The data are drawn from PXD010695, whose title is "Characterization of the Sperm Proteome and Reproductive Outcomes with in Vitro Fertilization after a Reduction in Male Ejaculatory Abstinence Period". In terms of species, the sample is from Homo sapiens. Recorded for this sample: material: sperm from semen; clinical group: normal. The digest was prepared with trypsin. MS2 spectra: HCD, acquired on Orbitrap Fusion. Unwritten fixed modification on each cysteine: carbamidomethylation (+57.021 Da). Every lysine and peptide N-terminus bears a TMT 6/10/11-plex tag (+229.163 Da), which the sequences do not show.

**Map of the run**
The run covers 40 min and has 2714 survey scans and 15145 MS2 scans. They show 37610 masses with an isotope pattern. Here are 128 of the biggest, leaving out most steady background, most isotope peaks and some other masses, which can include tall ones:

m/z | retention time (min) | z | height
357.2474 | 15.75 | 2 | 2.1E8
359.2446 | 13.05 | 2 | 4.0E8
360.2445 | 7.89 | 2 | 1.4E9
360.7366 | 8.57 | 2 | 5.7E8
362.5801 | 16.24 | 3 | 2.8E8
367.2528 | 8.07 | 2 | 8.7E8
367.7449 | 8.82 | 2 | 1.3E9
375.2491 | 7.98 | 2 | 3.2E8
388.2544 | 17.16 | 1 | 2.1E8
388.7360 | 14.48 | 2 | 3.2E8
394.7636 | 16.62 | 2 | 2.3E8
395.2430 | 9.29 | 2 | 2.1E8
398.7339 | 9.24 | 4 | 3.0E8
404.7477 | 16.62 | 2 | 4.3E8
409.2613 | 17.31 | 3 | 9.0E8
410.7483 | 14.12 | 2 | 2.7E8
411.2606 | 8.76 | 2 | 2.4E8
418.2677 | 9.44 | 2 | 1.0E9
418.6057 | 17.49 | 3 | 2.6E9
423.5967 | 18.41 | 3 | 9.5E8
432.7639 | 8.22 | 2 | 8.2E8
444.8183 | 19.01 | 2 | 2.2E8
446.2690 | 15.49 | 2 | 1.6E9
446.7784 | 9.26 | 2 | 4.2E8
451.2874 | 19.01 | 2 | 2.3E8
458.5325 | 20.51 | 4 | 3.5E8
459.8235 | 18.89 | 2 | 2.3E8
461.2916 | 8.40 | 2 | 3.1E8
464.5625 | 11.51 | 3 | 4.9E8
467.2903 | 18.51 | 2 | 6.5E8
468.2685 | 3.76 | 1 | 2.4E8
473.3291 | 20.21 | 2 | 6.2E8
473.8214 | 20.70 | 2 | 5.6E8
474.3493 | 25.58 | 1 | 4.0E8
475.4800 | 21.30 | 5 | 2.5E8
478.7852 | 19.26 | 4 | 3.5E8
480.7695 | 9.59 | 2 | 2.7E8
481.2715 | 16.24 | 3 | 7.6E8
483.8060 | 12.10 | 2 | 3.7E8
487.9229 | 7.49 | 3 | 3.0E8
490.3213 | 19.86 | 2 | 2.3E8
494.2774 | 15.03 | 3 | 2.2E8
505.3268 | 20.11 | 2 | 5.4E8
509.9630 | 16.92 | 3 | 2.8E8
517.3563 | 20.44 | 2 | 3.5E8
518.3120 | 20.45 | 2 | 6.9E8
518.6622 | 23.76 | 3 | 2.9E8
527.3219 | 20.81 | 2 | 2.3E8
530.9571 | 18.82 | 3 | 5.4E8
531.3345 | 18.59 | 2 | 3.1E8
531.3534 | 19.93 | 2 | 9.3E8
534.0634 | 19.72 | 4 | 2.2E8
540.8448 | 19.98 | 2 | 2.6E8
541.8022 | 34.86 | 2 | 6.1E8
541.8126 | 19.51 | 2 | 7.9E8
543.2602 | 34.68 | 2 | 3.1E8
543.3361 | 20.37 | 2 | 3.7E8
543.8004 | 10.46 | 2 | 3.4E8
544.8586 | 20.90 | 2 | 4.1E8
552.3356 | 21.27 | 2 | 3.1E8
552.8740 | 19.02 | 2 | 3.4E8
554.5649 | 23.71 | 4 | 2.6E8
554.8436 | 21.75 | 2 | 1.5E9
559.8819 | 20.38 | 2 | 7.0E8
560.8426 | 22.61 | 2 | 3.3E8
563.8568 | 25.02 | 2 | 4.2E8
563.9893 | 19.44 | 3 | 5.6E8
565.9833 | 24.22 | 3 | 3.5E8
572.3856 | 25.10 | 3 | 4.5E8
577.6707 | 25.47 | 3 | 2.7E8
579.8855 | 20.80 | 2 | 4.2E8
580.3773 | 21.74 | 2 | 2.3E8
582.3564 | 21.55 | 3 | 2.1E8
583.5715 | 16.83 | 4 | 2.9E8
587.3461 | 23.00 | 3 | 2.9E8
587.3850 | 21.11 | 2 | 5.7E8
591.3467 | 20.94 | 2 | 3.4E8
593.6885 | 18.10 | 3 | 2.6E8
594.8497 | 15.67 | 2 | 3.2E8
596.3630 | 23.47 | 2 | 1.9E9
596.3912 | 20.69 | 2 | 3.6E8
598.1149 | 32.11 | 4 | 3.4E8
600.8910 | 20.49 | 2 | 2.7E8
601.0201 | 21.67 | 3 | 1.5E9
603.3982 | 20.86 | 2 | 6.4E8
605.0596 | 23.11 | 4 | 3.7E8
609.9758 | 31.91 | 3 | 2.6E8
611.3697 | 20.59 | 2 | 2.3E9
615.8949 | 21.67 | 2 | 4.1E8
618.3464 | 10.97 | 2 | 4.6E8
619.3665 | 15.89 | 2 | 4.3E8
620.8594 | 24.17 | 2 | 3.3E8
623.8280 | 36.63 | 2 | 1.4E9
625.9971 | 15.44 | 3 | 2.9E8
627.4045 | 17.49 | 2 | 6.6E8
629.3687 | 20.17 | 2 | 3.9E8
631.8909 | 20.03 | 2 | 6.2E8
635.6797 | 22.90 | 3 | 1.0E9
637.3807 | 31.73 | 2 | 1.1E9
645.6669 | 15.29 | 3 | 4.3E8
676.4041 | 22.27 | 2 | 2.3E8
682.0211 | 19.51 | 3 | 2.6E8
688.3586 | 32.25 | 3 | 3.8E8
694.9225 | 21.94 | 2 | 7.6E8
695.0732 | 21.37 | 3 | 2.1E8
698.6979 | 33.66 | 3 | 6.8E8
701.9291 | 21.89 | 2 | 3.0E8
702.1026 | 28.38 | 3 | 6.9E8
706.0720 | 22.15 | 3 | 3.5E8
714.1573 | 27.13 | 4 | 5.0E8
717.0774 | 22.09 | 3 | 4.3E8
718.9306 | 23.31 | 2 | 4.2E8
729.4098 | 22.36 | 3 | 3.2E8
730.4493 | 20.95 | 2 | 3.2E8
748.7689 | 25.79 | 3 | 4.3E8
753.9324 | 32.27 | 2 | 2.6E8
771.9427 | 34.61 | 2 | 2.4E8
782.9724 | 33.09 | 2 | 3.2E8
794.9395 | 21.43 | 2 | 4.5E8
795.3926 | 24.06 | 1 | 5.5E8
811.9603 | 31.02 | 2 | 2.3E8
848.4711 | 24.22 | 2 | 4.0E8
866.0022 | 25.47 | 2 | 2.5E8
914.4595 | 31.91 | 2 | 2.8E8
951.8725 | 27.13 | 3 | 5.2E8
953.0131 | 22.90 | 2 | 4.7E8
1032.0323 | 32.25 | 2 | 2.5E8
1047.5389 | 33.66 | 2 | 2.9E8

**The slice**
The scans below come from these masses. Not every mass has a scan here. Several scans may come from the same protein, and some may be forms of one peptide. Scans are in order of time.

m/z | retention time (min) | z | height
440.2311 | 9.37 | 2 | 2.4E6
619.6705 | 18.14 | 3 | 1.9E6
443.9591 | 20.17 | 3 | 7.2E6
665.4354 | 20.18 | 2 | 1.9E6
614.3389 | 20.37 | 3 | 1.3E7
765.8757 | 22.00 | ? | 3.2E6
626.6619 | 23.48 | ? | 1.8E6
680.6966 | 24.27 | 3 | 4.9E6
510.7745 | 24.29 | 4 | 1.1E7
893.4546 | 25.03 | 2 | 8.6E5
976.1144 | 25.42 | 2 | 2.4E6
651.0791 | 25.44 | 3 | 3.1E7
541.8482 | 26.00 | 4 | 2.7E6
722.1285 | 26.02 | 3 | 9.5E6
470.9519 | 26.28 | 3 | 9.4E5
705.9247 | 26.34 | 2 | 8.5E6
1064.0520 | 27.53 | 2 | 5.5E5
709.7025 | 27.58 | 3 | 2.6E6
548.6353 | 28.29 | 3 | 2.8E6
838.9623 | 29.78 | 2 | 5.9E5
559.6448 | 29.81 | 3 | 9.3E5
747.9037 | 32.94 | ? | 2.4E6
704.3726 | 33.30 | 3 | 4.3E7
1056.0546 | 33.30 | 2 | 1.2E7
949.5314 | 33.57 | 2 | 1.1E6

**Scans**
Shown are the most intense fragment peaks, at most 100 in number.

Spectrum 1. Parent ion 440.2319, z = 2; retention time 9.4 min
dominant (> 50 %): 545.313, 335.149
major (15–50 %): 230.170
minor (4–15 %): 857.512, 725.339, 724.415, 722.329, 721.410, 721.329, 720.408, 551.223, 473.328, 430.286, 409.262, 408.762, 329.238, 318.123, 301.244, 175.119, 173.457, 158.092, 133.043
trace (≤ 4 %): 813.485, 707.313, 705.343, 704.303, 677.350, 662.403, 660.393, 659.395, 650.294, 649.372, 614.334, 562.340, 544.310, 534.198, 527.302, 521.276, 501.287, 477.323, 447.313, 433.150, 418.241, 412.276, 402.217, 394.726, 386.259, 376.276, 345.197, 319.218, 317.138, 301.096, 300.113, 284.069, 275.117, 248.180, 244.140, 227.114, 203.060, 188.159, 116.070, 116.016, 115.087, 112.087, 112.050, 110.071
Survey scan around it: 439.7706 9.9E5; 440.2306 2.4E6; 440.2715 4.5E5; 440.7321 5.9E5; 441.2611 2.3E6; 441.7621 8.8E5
Rank 1: no confident match

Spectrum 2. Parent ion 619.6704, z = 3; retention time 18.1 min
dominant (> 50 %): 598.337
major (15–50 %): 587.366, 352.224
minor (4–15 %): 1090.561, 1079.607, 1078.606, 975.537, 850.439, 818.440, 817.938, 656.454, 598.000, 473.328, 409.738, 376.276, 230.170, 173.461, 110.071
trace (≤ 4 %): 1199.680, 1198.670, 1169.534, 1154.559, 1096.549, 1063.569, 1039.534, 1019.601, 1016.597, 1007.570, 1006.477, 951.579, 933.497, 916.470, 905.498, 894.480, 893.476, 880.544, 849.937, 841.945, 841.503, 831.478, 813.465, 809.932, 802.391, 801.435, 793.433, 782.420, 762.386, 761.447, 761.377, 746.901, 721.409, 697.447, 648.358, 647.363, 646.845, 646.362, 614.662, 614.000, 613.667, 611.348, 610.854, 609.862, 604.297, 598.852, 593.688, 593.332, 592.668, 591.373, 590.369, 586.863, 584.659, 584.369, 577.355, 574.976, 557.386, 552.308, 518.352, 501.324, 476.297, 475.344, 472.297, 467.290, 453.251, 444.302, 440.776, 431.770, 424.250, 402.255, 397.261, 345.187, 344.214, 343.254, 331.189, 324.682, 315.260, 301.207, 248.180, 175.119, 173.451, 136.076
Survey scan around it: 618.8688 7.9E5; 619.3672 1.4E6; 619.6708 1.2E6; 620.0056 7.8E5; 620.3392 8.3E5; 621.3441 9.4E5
Rank 1: ATVM[Oxidation]LYDDGNKR - 99%
From: Vasodilator-stimulated phosphoprotein (VASP, P50552)
Peaks accounted for: 598.337 [parent-64^3], 352.224 [y4^2], 409.738 [y5^2], 473.328 [a3], 230.170 [cleaved tag], 1090.561 [b8-64], 975.537 [b7-64], 175.119 [y1], 501.324 [b3], 136.076 [immonium Y], 697.447 [b5-64], 648.358 [b4], 614.000 [parent-17^3], 301.207 [b1], 916.470 [y6-17], 1039.534 [b7], 761.447 [b5], 402.255 [b2], 1154.559 [b8], 801.435 [y5-17], 613.667 [parent-18^3], 1096.549 [y7], 841.945 [b11^2], 933.497 [y6]

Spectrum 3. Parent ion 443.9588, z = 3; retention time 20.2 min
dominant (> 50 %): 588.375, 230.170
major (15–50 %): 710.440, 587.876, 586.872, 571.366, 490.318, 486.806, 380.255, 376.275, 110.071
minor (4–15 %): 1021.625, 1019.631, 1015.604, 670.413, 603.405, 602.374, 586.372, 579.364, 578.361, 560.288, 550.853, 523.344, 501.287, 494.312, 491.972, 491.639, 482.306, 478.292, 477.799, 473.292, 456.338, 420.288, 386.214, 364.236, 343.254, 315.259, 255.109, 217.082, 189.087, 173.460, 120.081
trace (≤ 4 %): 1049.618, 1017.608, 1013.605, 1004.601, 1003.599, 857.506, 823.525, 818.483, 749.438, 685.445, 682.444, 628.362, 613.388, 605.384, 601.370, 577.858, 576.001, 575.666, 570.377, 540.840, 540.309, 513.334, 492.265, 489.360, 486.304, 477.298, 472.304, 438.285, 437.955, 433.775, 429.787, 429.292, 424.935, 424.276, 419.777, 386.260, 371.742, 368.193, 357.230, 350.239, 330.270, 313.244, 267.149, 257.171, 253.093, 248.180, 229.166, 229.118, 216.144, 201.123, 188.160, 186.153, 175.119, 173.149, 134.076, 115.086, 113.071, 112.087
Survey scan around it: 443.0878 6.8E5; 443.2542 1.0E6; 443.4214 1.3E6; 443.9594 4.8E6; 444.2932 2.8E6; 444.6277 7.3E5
Rank 1: LIDRLNK - 98%
From: Saccharopine dehydrogenase-like oxidoreductase (SCCPDH, Q8NBX0)
Peaks accounted for: 230.170 [cleaved tag], 376.275 [y1], 490.318 [y2], 380.255 [y4^2], 571.366 [b3], 710.440 [b4-17], 586.372 [y3-17], 603.405 [y3], 343.254 [b1], 456.338 [b2], 364.236 [b4^2], 494.312 [y6^2], 473.292 [y2-17], 315.259 [a1], 477.799 [b6^2], 438.285 [parent-17^3], 437.955 [parent-18^3], 857.506 [y5-17], 112.087 [immonium R-17], 823.525 [b5-17], 472.304 [y2-18], 371.742 [y4-17^2]

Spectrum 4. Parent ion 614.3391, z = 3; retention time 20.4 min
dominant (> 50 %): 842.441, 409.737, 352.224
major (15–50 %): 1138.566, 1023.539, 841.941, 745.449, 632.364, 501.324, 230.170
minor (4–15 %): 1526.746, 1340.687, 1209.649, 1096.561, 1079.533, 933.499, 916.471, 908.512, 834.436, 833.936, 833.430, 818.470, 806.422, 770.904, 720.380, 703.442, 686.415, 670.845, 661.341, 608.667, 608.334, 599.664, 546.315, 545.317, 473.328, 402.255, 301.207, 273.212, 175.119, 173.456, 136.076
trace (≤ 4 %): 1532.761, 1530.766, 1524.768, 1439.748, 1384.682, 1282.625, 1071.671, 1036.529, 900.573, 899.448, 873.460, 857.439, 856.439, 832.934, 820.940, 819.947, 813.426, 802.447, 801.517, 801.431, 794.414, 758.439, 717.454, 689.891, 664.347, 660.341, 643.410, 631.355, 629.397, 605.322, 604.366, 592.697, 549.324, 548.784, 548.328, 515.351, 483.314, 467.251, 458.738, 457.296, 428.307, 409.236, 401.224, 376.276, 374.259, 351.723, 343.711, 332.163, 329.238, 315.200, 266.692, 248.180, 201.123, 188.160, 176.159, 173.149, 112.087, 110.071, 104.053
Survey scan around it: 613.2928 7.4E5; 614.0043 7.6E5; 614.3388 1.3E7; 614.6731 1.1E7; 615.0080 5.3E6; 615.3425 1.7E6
Compared with scan 2, this peptide measures about 15.99 Da lighter. The peaks in common include scan 2's b1, b2, b3, y1, y4^2, y5^2, y6 and y7. Moved by the same mass: that scan's b4 to 632.364, b5 to 745.449, b7 to 1023.539, b8 to 1138.566.
Rank 1: ATVMLYDDGNKR - 99%
From: Vasodilator-stimulated phosphoprotein (VASP, P50552)
Peaks accounted for: 352.224 [y4^2], 409.737 [y5^2], 632.364 [b4], 745.449 [b5], 230.170 [cleaved tag], 1023.539 [b7], 1138.566 [b8], 501.324 [b3], 136.076 [immonium Y], 770.904 [y11^2], 175.119 [y1], 402.255 [b2], 301.207 [b1], 608.667 [parent-17^3], 703.442 [y4], 916.471 [y6-17], 1096.561 [y7], 608.334 [parent-18^3], 933.499 [y6], 670.845 [y9^2], 273.212 [a1], 686.415 [y4-17], 908.512 [b6], 818.470 [y5], 720.380 [y10^2], 1209.649 [y8], 1079.533 [y7-17], 473.328 [a3], 1340.687 [y9], 104.053 [immonium M], 467.251 [y6^2], 343.711 [y4-17^2], 515.351 [y2-17], 717.454 [a5], 401.224 [y5-17^2], 605.322 [y8^2], 458.738 [y6-17^2], 629.397 [y3-17], 112.087 [immonium R-17], 315.200 [y3-17^2], 201.123 [internal TV], 604.366 [a4], 548.784 [y7^2], 483.314 [b3-18], 332.163 [internal TVM], 266.692 [y2^2], 374.259 [a2], 1439.748 [y10]

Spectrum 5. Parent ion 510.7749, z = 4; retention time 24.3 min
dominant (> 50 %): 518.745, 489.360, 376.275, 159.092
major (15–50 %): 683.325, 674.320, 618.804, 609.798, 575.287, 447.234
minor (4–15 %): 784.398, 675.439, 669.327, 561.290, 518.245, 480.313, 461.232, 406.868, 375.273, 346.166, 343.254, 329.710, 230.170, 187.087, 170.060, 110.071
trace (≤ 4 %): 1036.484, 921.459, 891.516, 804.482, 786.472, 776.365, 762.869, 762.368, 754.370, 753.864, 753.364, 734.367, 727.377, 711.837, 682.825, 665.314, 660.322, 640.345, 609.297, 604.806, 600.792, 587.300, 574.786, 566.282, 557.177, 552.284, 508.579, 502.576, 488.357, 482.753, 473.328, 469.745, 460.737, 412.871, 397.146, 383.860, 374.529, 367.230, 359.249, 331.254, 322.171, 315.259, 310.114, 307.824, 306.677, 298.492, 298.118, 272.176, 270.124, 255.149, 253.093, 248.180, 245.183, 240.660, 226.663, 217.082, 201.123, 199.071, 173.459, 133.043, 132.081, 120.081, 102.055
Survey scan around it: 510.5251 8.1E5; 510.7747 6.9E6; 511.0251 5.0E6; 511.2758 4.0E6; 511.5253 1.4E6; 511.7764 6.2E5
Rank 1: LHCSGHDLSEWLK - 99%
From: Sperm acrosome-associated protein 5 (SPACA5, Q96QH8)
Peaks accounted for: 376.275 [y1], 518.745 [b7^2], 489.360 [y2], 159.092 [immonium W], 609.798 [b9-18^2], 683.325 [b10^2], 575.287 [b8^2], 674.320 [b10-18^2], 618.804 [b9^2], 675.439 [y3], 461.232 [b6^2], 230.170 [cleaved tag], 784.398 [b5], 346.166 [b7^3], 480.313 [b2], 110.071 [immonium H], 329.710 [y3-17^2], 343.254 [b1], 727.377 [b4], 640.345 [b3], 245.183 [y2^2], 102.055 [immonium E], 776.365 [b11^2], 412.871 [b9^3], 253.093 [internal HD], 891.516 [y5], 1036.484 [b7], 921.459 [b6], 217.082 [internal SE], 804.482 [y4], 383.860 [b8^3], 240.660 [b2^2], 315.259 [a1], 307.824 [b6^3], 397.146 [internal SGHD], 359.249 [y1-17], 566.282 [b8-18^2], 310.114 [internal GHD], 199.071 [internal SE-18], 133.043 [immonium C(cam)], 201.123 [internal LS], 786.472 [y4-18]

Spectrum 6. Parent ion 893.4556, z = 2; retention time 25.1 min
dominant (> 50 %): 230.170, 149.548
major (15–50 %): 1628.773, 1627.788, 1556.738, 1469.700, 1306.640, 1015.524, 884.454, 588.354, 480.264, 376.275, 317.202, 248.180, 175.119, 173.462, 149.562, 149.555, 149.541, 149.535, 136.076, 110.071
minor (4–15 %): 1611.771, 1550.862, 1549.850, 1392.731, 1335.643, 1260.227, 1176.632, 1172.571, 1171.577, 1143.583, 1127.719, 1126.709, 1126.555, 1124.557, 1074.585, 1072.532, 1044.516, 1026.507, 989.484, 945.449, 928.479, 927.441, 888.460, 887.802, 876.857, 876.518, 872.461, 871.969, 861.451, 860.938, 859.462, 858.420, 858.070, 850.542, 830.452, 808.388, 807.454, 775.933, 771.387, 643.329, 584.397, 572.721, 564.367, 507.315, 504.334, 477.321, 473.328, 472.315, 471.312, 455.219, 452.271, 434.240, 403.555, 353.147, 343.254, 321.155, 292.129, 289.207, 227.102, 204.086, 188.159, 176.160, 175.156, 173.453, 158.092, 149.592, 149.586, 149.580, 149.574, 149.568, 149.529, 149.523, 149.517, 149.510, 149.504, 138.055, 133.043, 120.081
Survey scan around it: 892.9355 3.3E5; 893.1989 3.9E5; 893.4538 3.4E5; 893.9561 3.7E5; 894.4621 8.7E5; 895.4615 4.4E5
Rank 1: SYYQSSVQYLYR - 99%
From: Dynein axonemal assembly factor 5 (DNAAF5, Q86Y56)
Peaks accounted for: 230.170 [cleaved tag], 175.119 [y1], 1306.640 [y10], 884.454 [parent-18^2], 136.076 [immonium Y], 317.202 [b1], 1469.700 [y11], 1015.524 [y8], 480.264 [b2], 945.449 [b6], 1172.571 [b8], 1143.583 [y9], 1335.643 [b9], 1044.516 [b7], 771.387 [b4], 321.155 [y2-17], 643.329 [b3], 928.479 [y7], 452.271 [a2], 858.420 [b5], 1611.771 [b11], 289.207 [a1], 927.441 [b6-18], 158.092 [y1-17], 1126.555 [y9-17], 1026.507 [b7-18], 434.240 [y3-17]

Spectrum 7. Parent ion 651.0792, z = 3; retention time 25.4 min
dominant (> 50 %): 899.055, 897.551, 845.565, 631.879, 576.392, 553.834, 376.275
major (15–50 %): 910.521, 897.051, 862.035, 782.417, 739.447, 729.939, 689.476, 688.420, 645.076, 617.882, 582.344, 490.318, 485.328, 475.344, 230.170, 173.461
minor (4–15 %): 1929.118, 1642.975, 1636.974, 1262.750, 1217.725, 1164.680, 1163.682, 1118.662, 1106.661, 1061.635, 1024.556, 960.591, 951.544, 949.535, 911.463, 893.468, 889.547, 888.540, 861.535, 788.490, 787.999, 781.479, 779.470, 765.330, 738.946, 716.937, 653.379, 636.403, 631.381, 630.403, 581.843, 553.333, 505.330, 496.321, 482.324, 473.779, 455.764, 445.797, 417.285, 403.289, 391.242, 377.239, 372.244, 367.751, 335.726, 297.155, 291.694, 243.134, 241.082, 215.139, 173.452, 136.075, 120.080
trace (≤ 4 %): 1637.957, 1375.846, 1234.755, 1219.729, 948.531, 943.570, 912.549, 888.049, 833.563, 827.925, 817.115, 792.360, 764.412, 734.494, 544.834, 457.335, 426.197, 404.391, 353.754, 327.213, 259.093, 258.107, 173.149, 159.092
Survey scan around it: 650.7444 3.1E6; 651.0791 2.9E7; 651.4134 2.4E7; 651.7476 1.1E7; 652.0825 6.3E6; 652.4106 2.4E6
Rank 1: FKVGTDGVITVK - 99%
From: Cadherin-1 (CDH1, P12830)
Peaks accounted for: 553.834 [b6^2], 631.879 [b8^2], 576.392 [y3], 845.565 [y6], 376.275 [y1], 582.344 [b7^2], 688.420 [b9^2], 689.476 [y4], 230.170 [cleaved tag], 475.344 [y2], 729.939 [b10-18^2], 739.447 [b10^2 13C], 645.076 [parent-18^3], 1262.750 [b8], 1118.662 [y9], 367.751 [b2^2], 738.946 [b10^2], 787.999 [y11^2], 417.285 [b3^2], 1106.661 [b6], 960.591 [y7], 445.797 [b4^2], 377.239 [b1], 779.470 [b11-18^2], 496.321 [b5^2], 1164.680 [b7 13C], 215.139 [internal IT], 1061.635 [y8], 120.080 [immonium F], 1163.682 [b7], 1217.725 [y10], 734.494 [b2], 1234.755 [a8], 943.570 [y7-17], 833.563 [b3], 1375.846 [b9], 457.335 [y2-18], 544.834 [b6-18^2]

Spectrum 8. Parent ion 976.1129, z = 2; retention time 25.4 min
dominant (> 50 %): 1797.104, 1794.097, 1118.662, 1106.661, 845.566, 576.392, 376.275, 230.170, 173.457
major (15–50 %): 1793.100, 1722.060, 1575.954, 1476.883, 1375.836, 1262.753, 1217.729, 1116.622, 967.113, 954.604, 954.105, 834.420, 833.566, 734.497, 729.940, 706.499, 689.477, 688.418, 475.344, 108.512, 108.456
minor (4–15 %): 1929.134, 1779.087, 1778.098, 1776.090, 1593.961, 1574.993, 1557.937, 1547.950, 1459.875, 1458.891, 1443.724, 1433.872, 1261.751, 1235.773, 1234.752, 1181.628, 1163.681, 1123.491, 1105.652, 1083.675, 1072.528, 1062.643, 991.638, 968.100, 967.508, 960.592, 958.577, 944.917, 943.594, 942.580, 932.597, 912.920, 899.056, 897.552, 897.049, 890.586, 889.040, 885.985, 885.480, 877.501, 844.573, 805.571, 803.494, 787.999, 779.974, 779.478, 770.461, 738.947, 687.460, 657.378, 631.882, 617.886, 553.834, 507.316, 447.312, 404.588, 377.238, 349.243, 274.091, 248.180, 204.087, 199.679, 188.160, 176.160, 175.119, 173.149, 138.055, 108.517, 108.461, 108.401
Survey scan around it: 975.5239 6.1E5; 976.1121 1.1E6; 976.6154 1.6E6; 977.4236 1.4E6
The same neutral mass as scan 7, in a different charge state and at about the same time. The peaks in common include scan 7's y2, y3, y4, y6, y7, y9, y10 and y11^2.
Rank 1: FKVGTDGVITVK - 99%
From: Cadherin-1 (CDH1, P12830)
Peaks accounted for: 1106.661 [b6], 845.566 [y6], 376.275 [y1], 230.170 [cleaved tag], 1118.662 [y9], 576.392 [y3], 734.497 [b2], 475.344 [y2], 1375.836 [b9], 833.566 [b3], 1262.753 [b8], 967.113 [parent-18^2], 1575.954 [b11], 729.940 [b10-18^2], 689.477 [y4], 1476.883 [b10], 688.418 [b9^2], 1217.729 [y10], 706.499 [a2], 787.999 [y11^2], 805.571 [a3], 1557.937 [b11-18], 738.947 [b10^2], 631.882 [b8^2], 1234.752 [a8], 377.238 [b1], 1547.950 [a11], 1574.993 [y11], 1163.681 [b7], 890.586 [b4], 960.592 [y7], 553.834 [b6^2], 349.243 [a1], 779.974 [b11-18^2 13C], 942.580 [y7-18], 991.638 [b5], 779.478 [b11-18^2]

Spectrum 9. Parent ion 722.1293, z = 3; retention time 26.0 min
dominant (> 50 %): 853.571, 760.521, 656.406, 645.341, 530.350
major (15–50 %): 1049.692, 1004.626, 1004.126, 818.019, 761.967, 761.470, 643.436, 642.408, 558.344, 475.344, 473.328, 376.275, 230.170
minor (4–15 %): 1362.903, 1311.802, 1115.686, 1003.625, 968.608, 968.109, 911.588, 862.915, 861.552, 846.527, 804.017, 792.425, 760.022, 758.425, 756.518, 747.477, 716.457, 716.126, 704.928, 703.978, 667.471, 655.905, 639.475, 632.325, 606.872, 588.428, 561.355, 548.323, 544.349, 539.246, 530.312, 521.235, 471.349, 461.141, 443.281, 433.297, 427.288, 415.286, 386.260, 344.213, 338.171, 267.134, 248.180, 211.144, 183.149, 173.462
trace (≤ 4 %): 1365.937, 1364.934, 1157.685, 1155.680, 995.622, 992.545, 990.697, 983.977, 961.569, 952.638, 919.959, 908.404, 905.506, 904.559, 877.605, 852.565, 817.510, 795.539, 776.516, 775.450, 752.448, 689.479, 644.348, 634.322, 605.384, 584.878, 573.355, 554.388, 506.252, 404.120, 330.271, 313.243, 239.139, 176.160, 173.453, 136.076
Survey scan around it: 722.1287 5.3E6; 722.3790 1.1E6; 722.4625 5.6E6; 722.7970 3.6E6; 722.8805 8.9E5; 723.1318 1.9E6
Rank 1: NVSN[Deamidated]LKPVPLIGPK - 99%
From: Saccharopine dehydrogenase-like oxidoreductase (SCCPDH, Q8NBX0)
Peaks accounted for: 645.341 [b4], 853.571 [y6], 656.406 [b8^2], 760.521 [y10^2], 530.350 [y3], 558.344 [b6^2], 230.170 [cleaved tag], 1049.692 [y8], 473.328 [y2], 643.436 [y4], 818.019 [b11^2], 376.275 [y1], 761.967 [b10^2 13C], 761.470 [b10^2], 471.349 [internal LK], 443.281 [b2], 344.213 [b1], 716.457 [parent-17^3], 758.425 [b5], 667.471 [internal LKPV], 703.978 [y9^2], 606.872 [b7^2], 861.552 [y12^2], 846.527 [b12^2], 756.518 [y5], 530.312 [b3], 211.144 [internal PL], 427.288 [y6^2], 1311.802 [b8], 415.286 [a2], 1115.686 [b6], 716.126 [parent-18^3], 704.928 [b9^2], 183.149 [internal PL-28], 952.638 [y7], 554.388 [internal KPV]

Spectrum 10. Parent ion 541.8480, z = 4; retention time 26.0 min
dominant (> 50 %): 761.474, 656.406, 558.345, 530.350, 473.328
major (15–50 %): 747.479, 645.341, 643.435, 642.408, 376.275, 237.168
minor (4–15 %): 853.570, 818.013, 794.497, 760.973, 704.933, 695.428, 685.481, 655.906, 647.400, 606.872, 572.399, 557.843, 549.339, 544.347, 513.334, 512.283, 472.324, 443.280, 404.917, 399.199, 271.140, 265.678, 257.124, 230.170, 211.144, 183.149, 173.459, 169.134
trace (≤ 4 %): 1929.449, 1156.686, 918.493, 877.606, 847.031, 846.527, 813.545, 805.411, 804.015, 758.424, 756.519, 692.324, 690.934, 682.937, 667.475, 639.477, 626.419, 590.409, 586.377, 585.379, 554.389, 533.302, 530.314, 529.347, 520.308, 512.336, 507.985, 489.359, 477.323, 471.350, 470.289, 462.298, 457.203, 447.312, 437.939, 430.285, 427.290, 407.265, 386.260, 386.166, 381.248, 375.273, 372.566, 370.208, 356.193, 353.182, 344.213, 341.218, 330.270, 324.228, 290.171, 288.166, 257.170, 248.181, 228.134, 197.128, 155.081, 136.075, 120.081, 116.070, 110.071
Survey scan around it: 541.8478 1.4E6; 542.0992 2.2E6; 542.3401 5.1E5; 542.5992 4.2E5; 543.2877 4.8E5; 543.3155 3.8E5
The same neutral mass as scan 9, at another charge and at about the same time. The peaks in common include scan 9's b12^2, y1, y2, y3, y4, y5, y6 and y6^2.
Rank 1: NVSN[Deamidated]LKPVPLIGPK - 99%
From: Saccharopine dehydrogenase-like oxidoreductase (SCCPDH, Q8NBX0)
Peaks accounted for: 473.328 [y2], 656.406 [b8^2], 558.345 [b6^2], 530.350 [y3], 761.474 [b10^2], 376.275 [y1], 237.168 [y2^2], 643.435 [y4], 645.341 [b4], 230.170 [cleaved tag], 265.678 [y3^2], 549.339 [b6-18^2], 183.149 [internal PL-28], 169.134 [internal PV-28], 211.144 [internal PL], 704.933 [b9^2], 443.280 [b2], 818.013 [b11^2], 606.872 [b7^2], 647.400 [b8-18^2], 853.570 [y6], 847.031 [b12^2 13C], 344.213 [b1], 530.314 [b3], 756.519 [y5], 197.128 [internal PV], 667.475 [internal LKPV], 758.424 [b5], 554.389 [internal KPV], 846.527 [b12^2], 427.290 [y6^2], 512.336 [y3-18], 381.248 [internal PLIG], 155.081 [internal GP], 471.350 [internal LK], 324.228 [internal PLI], 586.377 [internal N[Deamidated]LK], 407.265 [internal PVPL]

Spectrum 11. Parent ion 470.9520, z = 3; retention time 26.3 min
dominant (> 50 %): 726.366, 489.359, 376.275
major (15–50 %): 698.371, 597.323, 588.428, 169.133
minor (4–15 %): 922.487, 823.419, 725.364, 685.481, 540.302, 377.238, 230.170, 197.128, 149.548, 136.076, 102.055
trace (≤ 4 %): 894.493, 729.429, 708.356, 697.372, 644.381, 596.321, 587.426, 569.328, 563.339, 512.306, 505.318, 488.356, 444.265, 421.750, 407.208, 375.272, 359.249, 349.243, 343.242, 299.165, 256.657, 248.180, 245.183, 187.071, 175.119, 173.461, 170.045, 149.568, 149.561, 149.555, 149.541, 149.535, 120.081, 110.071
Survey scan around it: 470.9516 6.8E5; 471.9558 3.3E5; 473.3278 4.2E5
Rank 1: FYGEPVIK - 99%
From: Saccharopine dehydrogenase-like oxidoreductase (SCCPDH, Q8NBX0)
Peaks accounted for: 726.366 [b4], 489.359 [y2], 376.275 [y1], 597.323 [b3], 698.371 [a4], 169.133 [internal PV-28], 588.428 [y3], 230.170 [cleaved tag], 540.302 [b2], 377.238 [b1], 685.481 [y4], 197.128 [internal PV], 922.487 [b6], 102.055 [immonium E], 823.419 [b5], 136.076 [immonium Y], 894.493 [a6], 343.242 [y4^2], 120.081 [immonium F], 349.243 [a1], 187.071 [internal GE], 512.306 [a2], 708.356 [b4-18], 245.183 [y2^2], 569.328 [a3], 359.249 [y1-17]

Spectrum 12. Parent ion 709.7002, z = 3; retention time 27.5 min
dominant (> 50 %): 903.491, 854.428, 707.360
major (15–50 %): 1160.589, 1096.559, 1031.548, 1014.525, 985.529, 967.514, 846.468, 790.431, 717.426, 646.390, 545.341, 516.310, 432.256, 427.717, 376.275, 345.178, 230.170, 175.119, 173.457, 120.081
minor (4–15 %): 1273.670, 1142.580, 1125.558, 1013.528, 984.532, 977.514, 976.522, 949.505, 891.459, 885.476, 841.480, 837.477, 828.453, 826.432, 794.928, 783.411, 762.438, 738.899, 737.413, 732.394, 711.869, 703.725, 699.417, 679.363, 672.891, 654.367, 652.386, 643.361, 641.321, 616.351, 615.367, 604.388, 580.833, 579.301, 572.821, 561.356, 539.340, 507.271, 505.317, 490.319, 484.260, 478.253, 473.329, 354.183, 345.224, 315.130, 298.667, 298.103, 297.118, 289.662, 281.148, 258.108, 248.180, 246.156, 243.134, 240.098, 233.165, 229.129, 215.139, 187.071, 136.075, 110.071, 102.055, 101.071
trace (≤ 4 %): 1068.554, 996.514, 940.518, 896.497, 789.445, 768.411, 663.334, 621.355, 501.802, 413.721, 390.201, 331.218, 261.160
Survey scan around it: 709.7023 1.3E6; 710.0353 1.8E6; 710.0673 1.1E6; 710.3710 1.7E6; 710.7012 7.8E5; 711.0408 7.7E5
Rank 1: TM[Oxidation]TQFLEQGEATLSVAR - 90%
From: Oxaloacetate tautomerase FAHD2B, mitochondrial (FAHD2B, Q6P2I3) (or a close relative)
Peaks accounted for: 903.491 [y9], 854.428 [b5], 707.360 [b4], 717.426 [y7], 120.081 [immonium F], 1031.548 [y10], 967.514 [b6], 646.390 [y6], 1096.559 [b7], 1160.589 [y11], 432.256 [y4], 846.468 [y8], 230.170 [cleaved tag], 545.341 [y5], 790.431 [b5-64], 1014.525 [y10-17], 175.119 [y1], 240.098 [internal EQ-18], 826.432 [a5], 643.361 [b4-64], 579.301 [b3], 478.253 [b2], 101.071 [immonium Q], 102.055 [immonium E], 507.271 [y10-18^2], 885.476 [y9-18], 1142.580 [y11-18], 243.134 [internal LE], 345.224 [y3], 679.363 [a4], 233.165 [internal FL-28], 1273.670 [y12], 246.156 [y2], 187.071 [internal GE], 297.118 [internal EQG-18], 258.108 [internal EQ], 215.139 [internal TL], 699.417 [y7-18], 828.453 [y8-18], 315.130 [internal EQG], 949.505 [b6-18], 229.129 [y2-17], 390.201 [internal FLE], 331.218 [b1], 261.160 [internal FL], 1068.554 [a7]

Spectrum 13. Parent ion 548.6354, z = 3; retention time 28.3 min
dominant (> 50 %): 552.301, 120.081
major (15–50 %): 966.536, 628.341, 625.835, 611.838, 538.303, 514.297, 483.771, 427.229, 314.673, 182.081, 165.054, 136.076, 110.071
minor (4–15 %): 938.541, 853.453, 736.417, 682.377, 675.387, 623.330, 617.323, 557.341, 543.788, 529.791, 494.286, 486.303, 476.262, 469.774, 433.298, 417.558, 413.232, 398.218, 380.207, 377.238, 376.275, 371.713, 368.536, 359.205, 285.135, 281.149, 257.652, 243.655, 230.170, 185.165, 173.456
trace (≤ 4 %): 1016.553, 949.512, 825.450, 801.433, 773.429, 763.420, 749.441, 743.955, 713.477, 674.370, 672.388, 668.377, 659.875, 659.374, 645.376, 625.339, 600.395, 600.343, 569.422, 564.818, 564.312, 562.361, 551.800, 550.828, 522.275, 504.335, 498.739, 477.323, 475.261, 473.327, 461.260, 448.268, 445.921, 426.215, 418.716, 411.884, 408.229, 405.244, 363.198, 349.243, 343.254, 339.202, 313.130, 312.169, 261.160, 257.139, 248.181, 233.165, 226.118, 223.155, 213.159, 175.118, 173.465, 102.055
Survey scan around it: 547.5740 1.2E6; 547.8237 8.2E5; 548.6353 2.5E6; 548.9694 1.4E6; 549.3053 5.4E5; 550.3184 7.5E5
Rank 1: FHNPQIHFLVY - 99%
From: Cadherin-1 (CDH1, P12830)
Peaks accounted for: 552.301 [b7^2], 120.081 [immonium F], 110.071 [immonium H], 966.536 [b6], 427.229 [b5^2], 625.835 [b8^2], 483.771 [b6^2], 182.081 [y1], 628.341 [b3], 514.297 [b2], 136.076 [immonium Y], 314.673 [b3^2], 230.170 [cleaved tag], 543.788 [b7-17^2], 853.453 [b5], 281.149 [y2], 682.377 [b9^2], 377.238 [b1], 938.541 [a6], 398.218 [internal IHF], 623.330 [internal PQIHF], 285.135 [internal HF], 257.652 [b2^2], 476.262 [internal PQIH], 736.417 [internal PQIHFL], 486.303 [a2], 617.323 [b8-17^2], 185.165 [internal LV-28], 949.512 [b6-17], 257.139 [internal HF-28], 418.716 [b5-17^2], 600.343 [a3], 226.118 [internal PQ], 261.160 [internal FL], 475.261 [b6-17^2], 233.165 [internal FL-28], 339.202 [internal PQI], 213.159 [internal LV], 1016.553 [y8], 363.198 [b4^2], 349.243 [a1]

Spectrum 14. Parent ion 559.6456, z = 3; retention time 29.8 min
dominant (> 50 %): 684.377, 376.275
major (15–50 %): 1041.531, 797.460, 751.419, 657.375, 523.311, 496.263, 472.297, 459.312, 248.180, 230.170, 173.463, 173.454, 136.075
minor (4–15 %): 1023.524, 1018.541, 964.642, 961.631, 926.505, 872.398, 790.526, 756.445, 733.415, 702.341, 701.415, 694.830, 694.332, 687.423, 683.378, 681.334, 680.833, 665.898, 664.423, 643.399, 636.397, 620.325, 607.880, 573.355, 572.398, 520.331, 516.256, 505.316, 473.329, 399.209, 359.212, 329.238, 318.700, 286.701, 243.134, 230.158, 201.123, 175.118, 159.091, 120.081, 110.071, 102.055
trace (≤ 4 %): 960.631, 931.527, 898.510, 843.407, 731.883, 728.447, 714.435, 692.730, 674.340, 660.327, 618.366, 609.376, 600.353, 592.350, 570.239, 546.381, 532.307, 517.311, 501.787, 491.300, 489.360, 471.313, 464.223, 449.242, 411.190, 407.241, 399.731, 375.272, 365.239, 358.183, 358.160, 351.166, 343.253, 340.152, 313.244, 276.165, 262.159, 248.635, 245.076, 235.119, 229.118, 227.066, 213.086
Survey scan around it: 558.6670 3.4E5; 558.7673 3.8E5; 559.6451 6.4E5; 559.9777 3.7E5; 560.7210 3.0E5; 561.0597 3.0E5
Rank 1: ELPDLEDLM[Oxidation]K - 99%
From: Glyoxalase domain-containing protein 4 (GLOD4, Q9HC38)
Peaks accounted for: 684.377 [b4], 376.275 [y1], 1041.531 [b7], 523.311 [y2], 797.460 [b5], 459.312 [y2-64], 472.297 [b2], 230.170 [cleaved tag], 751.419 [y4], 102.055 [immonium E], 687.423 [y4-64], 201.123 [internal DL-28], 318.700 [y3^2], 926.505 [b6], 636.397 [y3], 572.398 [y3-64], 359.212 [b1], 1023.524 [b7-18], 733.415 [y4-18], 243.134 [internal LE], 230.158 [y2-64^2], 286.701 [y3-64^2], 358.160 [internal DLE], 245.076 [internal ED], 570.239 [internal PDLED], 262.159 [y2^2], 229.118 [internal DL], 213.086 [internal PD], 340.152 [internal DLE-18], 227.066 [internal ED-18], 898.510 [a6]

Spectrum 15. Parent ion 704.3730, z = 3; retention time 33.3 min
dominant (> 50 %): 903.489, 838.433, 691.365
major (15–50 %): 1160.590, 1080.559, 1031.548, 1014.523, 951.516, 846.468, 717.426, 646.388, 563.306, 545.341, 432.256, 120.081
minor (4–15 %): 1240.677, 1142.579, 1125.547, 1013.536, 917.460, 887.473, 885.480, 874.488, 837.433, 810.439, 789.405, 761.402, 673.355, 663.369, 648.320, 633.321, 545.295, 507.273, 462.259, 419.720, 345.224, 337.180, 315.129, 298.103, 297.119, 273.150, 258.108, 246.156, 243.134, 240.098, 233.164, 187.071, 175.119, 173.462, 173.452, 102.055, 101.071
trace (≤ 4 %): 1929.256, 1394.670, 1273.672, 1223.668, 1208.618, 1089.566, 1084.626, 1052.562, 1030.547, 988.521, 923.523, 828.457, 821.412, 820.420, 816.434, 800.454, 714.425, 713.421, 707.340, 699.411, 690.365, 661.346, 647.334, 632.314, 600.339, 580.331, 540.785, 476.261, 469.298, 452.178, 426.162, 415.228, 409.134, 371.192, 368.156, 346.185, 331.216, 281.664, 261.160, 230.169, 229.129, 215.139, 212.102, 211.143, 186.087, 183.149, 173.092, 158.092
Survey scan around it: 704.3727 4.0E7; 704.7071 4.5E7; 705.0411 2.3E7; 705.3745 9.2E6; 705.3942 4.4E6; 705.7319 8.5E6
Compared with scan 12, the neutral mass is about 15.98 Da lighter. Recurring here: scan 12's y5, y6, y7, y8, y9, y10, y11 and y12. Shifted by that mass: that scan's b3 to 563.306, b4 to 691.365, b5 to 838.433, b6 to 951.516, b7 to 1080.559.
Rank 1: TMTQFLEQGEATLSVAR - 99%
From: Oxaloacetate tautomerase FAHD2B, mitochondrial (FAHD2B, Q6P2I3) (or a close relative)
Peaks accounted for: 838.433 [b5], 691.365 [b4], 903.489 [y9], 120.081 [immonium F], 717.426 [y7], 1031.548 [y10], 951.516 [b6], 1160.590 [y11], 646.388 [y6], 1080.559 [b7], 432.256 [y4], 846.468 [y8], 563.306 [b3], 545.341 [y5], 1014.523 [y10-17], 810.439 [a5], 175.119 [y1], 462.259 [b2], 1142.579 [y11-18], 240.098 [internal EQ-18], 246.156 [y2], 243.134 [internal LE], 545.295 [b3-18], 663.369 [a4], 507.273 [y10-18^2], 885.480 [y9-18], 345.224 [y3], 297.119 [internal EQG-18], 1013.536 [y10-18], 233.164 [internal FL-28], 101.071 [immonium Q], 673.355 [b4-18], 258.108 [internal EQ], 187.071 [internal GE], 102.055 [immonium E], 315.129 [internal EQG], 1273.672 [y12], 1208.618 [b8], 923.523 [a6], 821.412 [b5-17], 1052.562 [a7], 828.457 [y8-18], 215.139 [internal TL], 261.160 [internal FL], 331.216 [b1], 699.411 [y7-18], 186.087 [internal QG], 229.129 [y2-17], 230.169 [cleaved tag], 371.192 [internal LEQ], 820.420 [b5-18], 173.092 [internal AT], 158.092 [y1-17], 1394.670 [b10], 415.228 [y4-17]

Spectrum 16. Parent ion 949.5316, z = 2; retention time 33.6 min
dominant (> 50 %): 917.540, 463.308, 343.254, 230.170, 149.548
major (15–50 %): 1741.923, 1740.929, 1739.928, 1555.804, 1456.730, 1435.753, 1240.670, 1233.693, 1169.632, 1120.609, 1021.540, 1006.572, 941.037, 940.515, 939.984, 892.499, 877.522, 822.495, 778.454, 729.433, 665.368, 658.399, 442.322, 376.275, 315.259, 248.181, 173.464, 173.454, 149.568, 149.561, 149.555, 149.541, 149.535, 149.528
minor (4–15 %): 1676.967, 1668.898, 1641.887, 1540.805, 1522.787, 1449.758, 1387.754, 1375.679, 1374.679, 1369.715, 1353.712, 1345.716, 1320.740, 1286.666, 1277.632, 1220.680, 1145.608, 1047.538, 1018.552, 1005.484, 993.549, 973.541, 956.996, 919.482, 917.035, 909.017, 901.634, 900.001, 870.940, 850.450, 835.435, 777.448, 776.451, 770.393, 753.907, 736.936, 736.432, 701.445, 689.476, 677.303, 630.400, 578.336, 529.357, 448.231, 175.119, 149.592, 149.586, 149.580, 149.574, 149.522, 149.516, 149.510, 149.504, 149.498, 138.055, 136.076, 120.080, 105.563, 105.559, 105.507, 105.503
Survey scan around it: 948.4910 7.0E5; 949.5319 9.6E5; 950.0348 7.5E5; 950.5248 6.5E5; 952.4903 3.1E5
Rank 1: LVSEAYEVLSDSK - 99%
From: DnaJ homolog subfamily B member 8 (DNAJB8, Q8NHS0)
Peaks accounted for: 230.170 [cleaved tag], 463.308 [y2], 343.254 [b1], 1021.540 [b7], 376.275 [y1], 1120.609 [b8], 940.515 [parent-18^2], 665.368 [y4], 442.322 [b2], 658.399 [b4], 1435.753 [b11], 729.433 [b5], 892.499 [b6], 778.454 [y5], 1456.730 [y11], 1555.804 [y12], 1233.693 [b9], 1169.632 [y8], 877.522 [y6], 1240.670 [y9], 315.259 [a1], 1006.572 [y7], 529.357 [b3], 136.076 [immonium Y], 630.400 [a4], 993.549 [a7], 1320.740 [b10], 1369.715 [y10], 578.336 [y3], 1522.787 [b12], 701.445 [a5]

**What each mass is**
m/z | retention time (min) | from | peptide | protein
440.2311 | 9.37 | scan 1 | unknown | -
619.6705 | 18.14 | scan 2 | ATVM[Oxidation]LYDDGNKR | VASP
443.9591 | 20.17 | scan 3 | LIDRLNK | SCCPDH
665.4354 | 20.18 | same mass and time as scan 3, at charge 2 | LIDRLNK | SCCPDH
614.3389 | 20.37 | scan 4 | ATVMLYDDGNKR | VASP
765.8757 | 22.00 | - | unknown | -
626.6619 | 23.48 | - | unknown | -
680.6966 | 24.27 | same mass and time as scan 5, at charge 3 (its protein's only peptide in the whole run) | LHCSGHDLSEWLK | SPACA5 (rests on one peptide)
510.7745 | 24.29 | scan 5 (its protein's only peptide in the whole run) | LHCSGHDLSEWLK | SPACA5 (rests on one peptide)
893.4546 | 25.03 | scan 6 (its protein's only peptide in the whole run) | SYYQSSVQYLYR | DNAAF5 (rests on one peptide)
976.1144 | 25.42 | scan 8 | FKVGTDGVITVK | CDH1
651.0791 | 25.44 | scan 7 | FKVGTDGVITVK | CDH1
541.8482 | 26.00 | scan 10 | NVSN[Deamidated]LKPVPLIGPK | SCCPDH
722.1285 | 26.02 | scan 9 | NVSN[Deamidated]LKPVPLIGPK | SCCPDH
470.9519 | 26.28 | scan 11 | FYGEPVIK | SCCPDH
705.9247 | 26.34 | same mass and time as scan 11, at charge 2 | FYGEPVIK | SCCPDH
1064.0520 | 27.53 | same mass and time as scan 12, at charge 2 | TM[Oxidation]TQFLEQGEATLSVAR | FAHD2B (or a close relative)
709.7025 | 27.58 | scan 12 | TM[Oxidation]TQFLEQGEATLSVAR | FAHD2B (or a close relative)
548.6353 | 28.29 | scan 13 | FHNPQIHFLVY | CDH1
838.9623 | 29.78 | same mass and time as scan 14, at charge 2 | ELPDLEDLM[Oxidation]K | GLOD4
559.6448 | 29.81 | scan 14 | ELPDLEDLM[Oxidation]K | GLOD4
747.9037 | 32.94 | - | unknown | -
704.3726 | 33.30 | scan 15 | TMTQFLEQGEATLSVAR | FAHD2B (or a close relative)
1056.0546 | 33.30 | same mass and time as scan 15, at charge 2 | TMTQFLEQGEATLSVAR | FAHD2B (or a close relative)
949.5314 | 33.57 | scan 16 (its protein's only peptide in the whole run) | LVSEAYEVLSDSK | DNAJB8 (rests on one peptide)

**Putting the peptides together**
- Scans 3, 9, 10 and 11: 3 peptides of Saccharopine dehydrogenase-like oxidoreductase (SCCPDH, Q8NBX0). These scans cover residues 104-111, 215-228 and 410-416 of its 429 residues.
- Scans 7, 8 and 13: 2 peptides of Cadherin-1 (CDH1, P12830). These scans cover residues 75-86 and 91-101 of its 882 residues.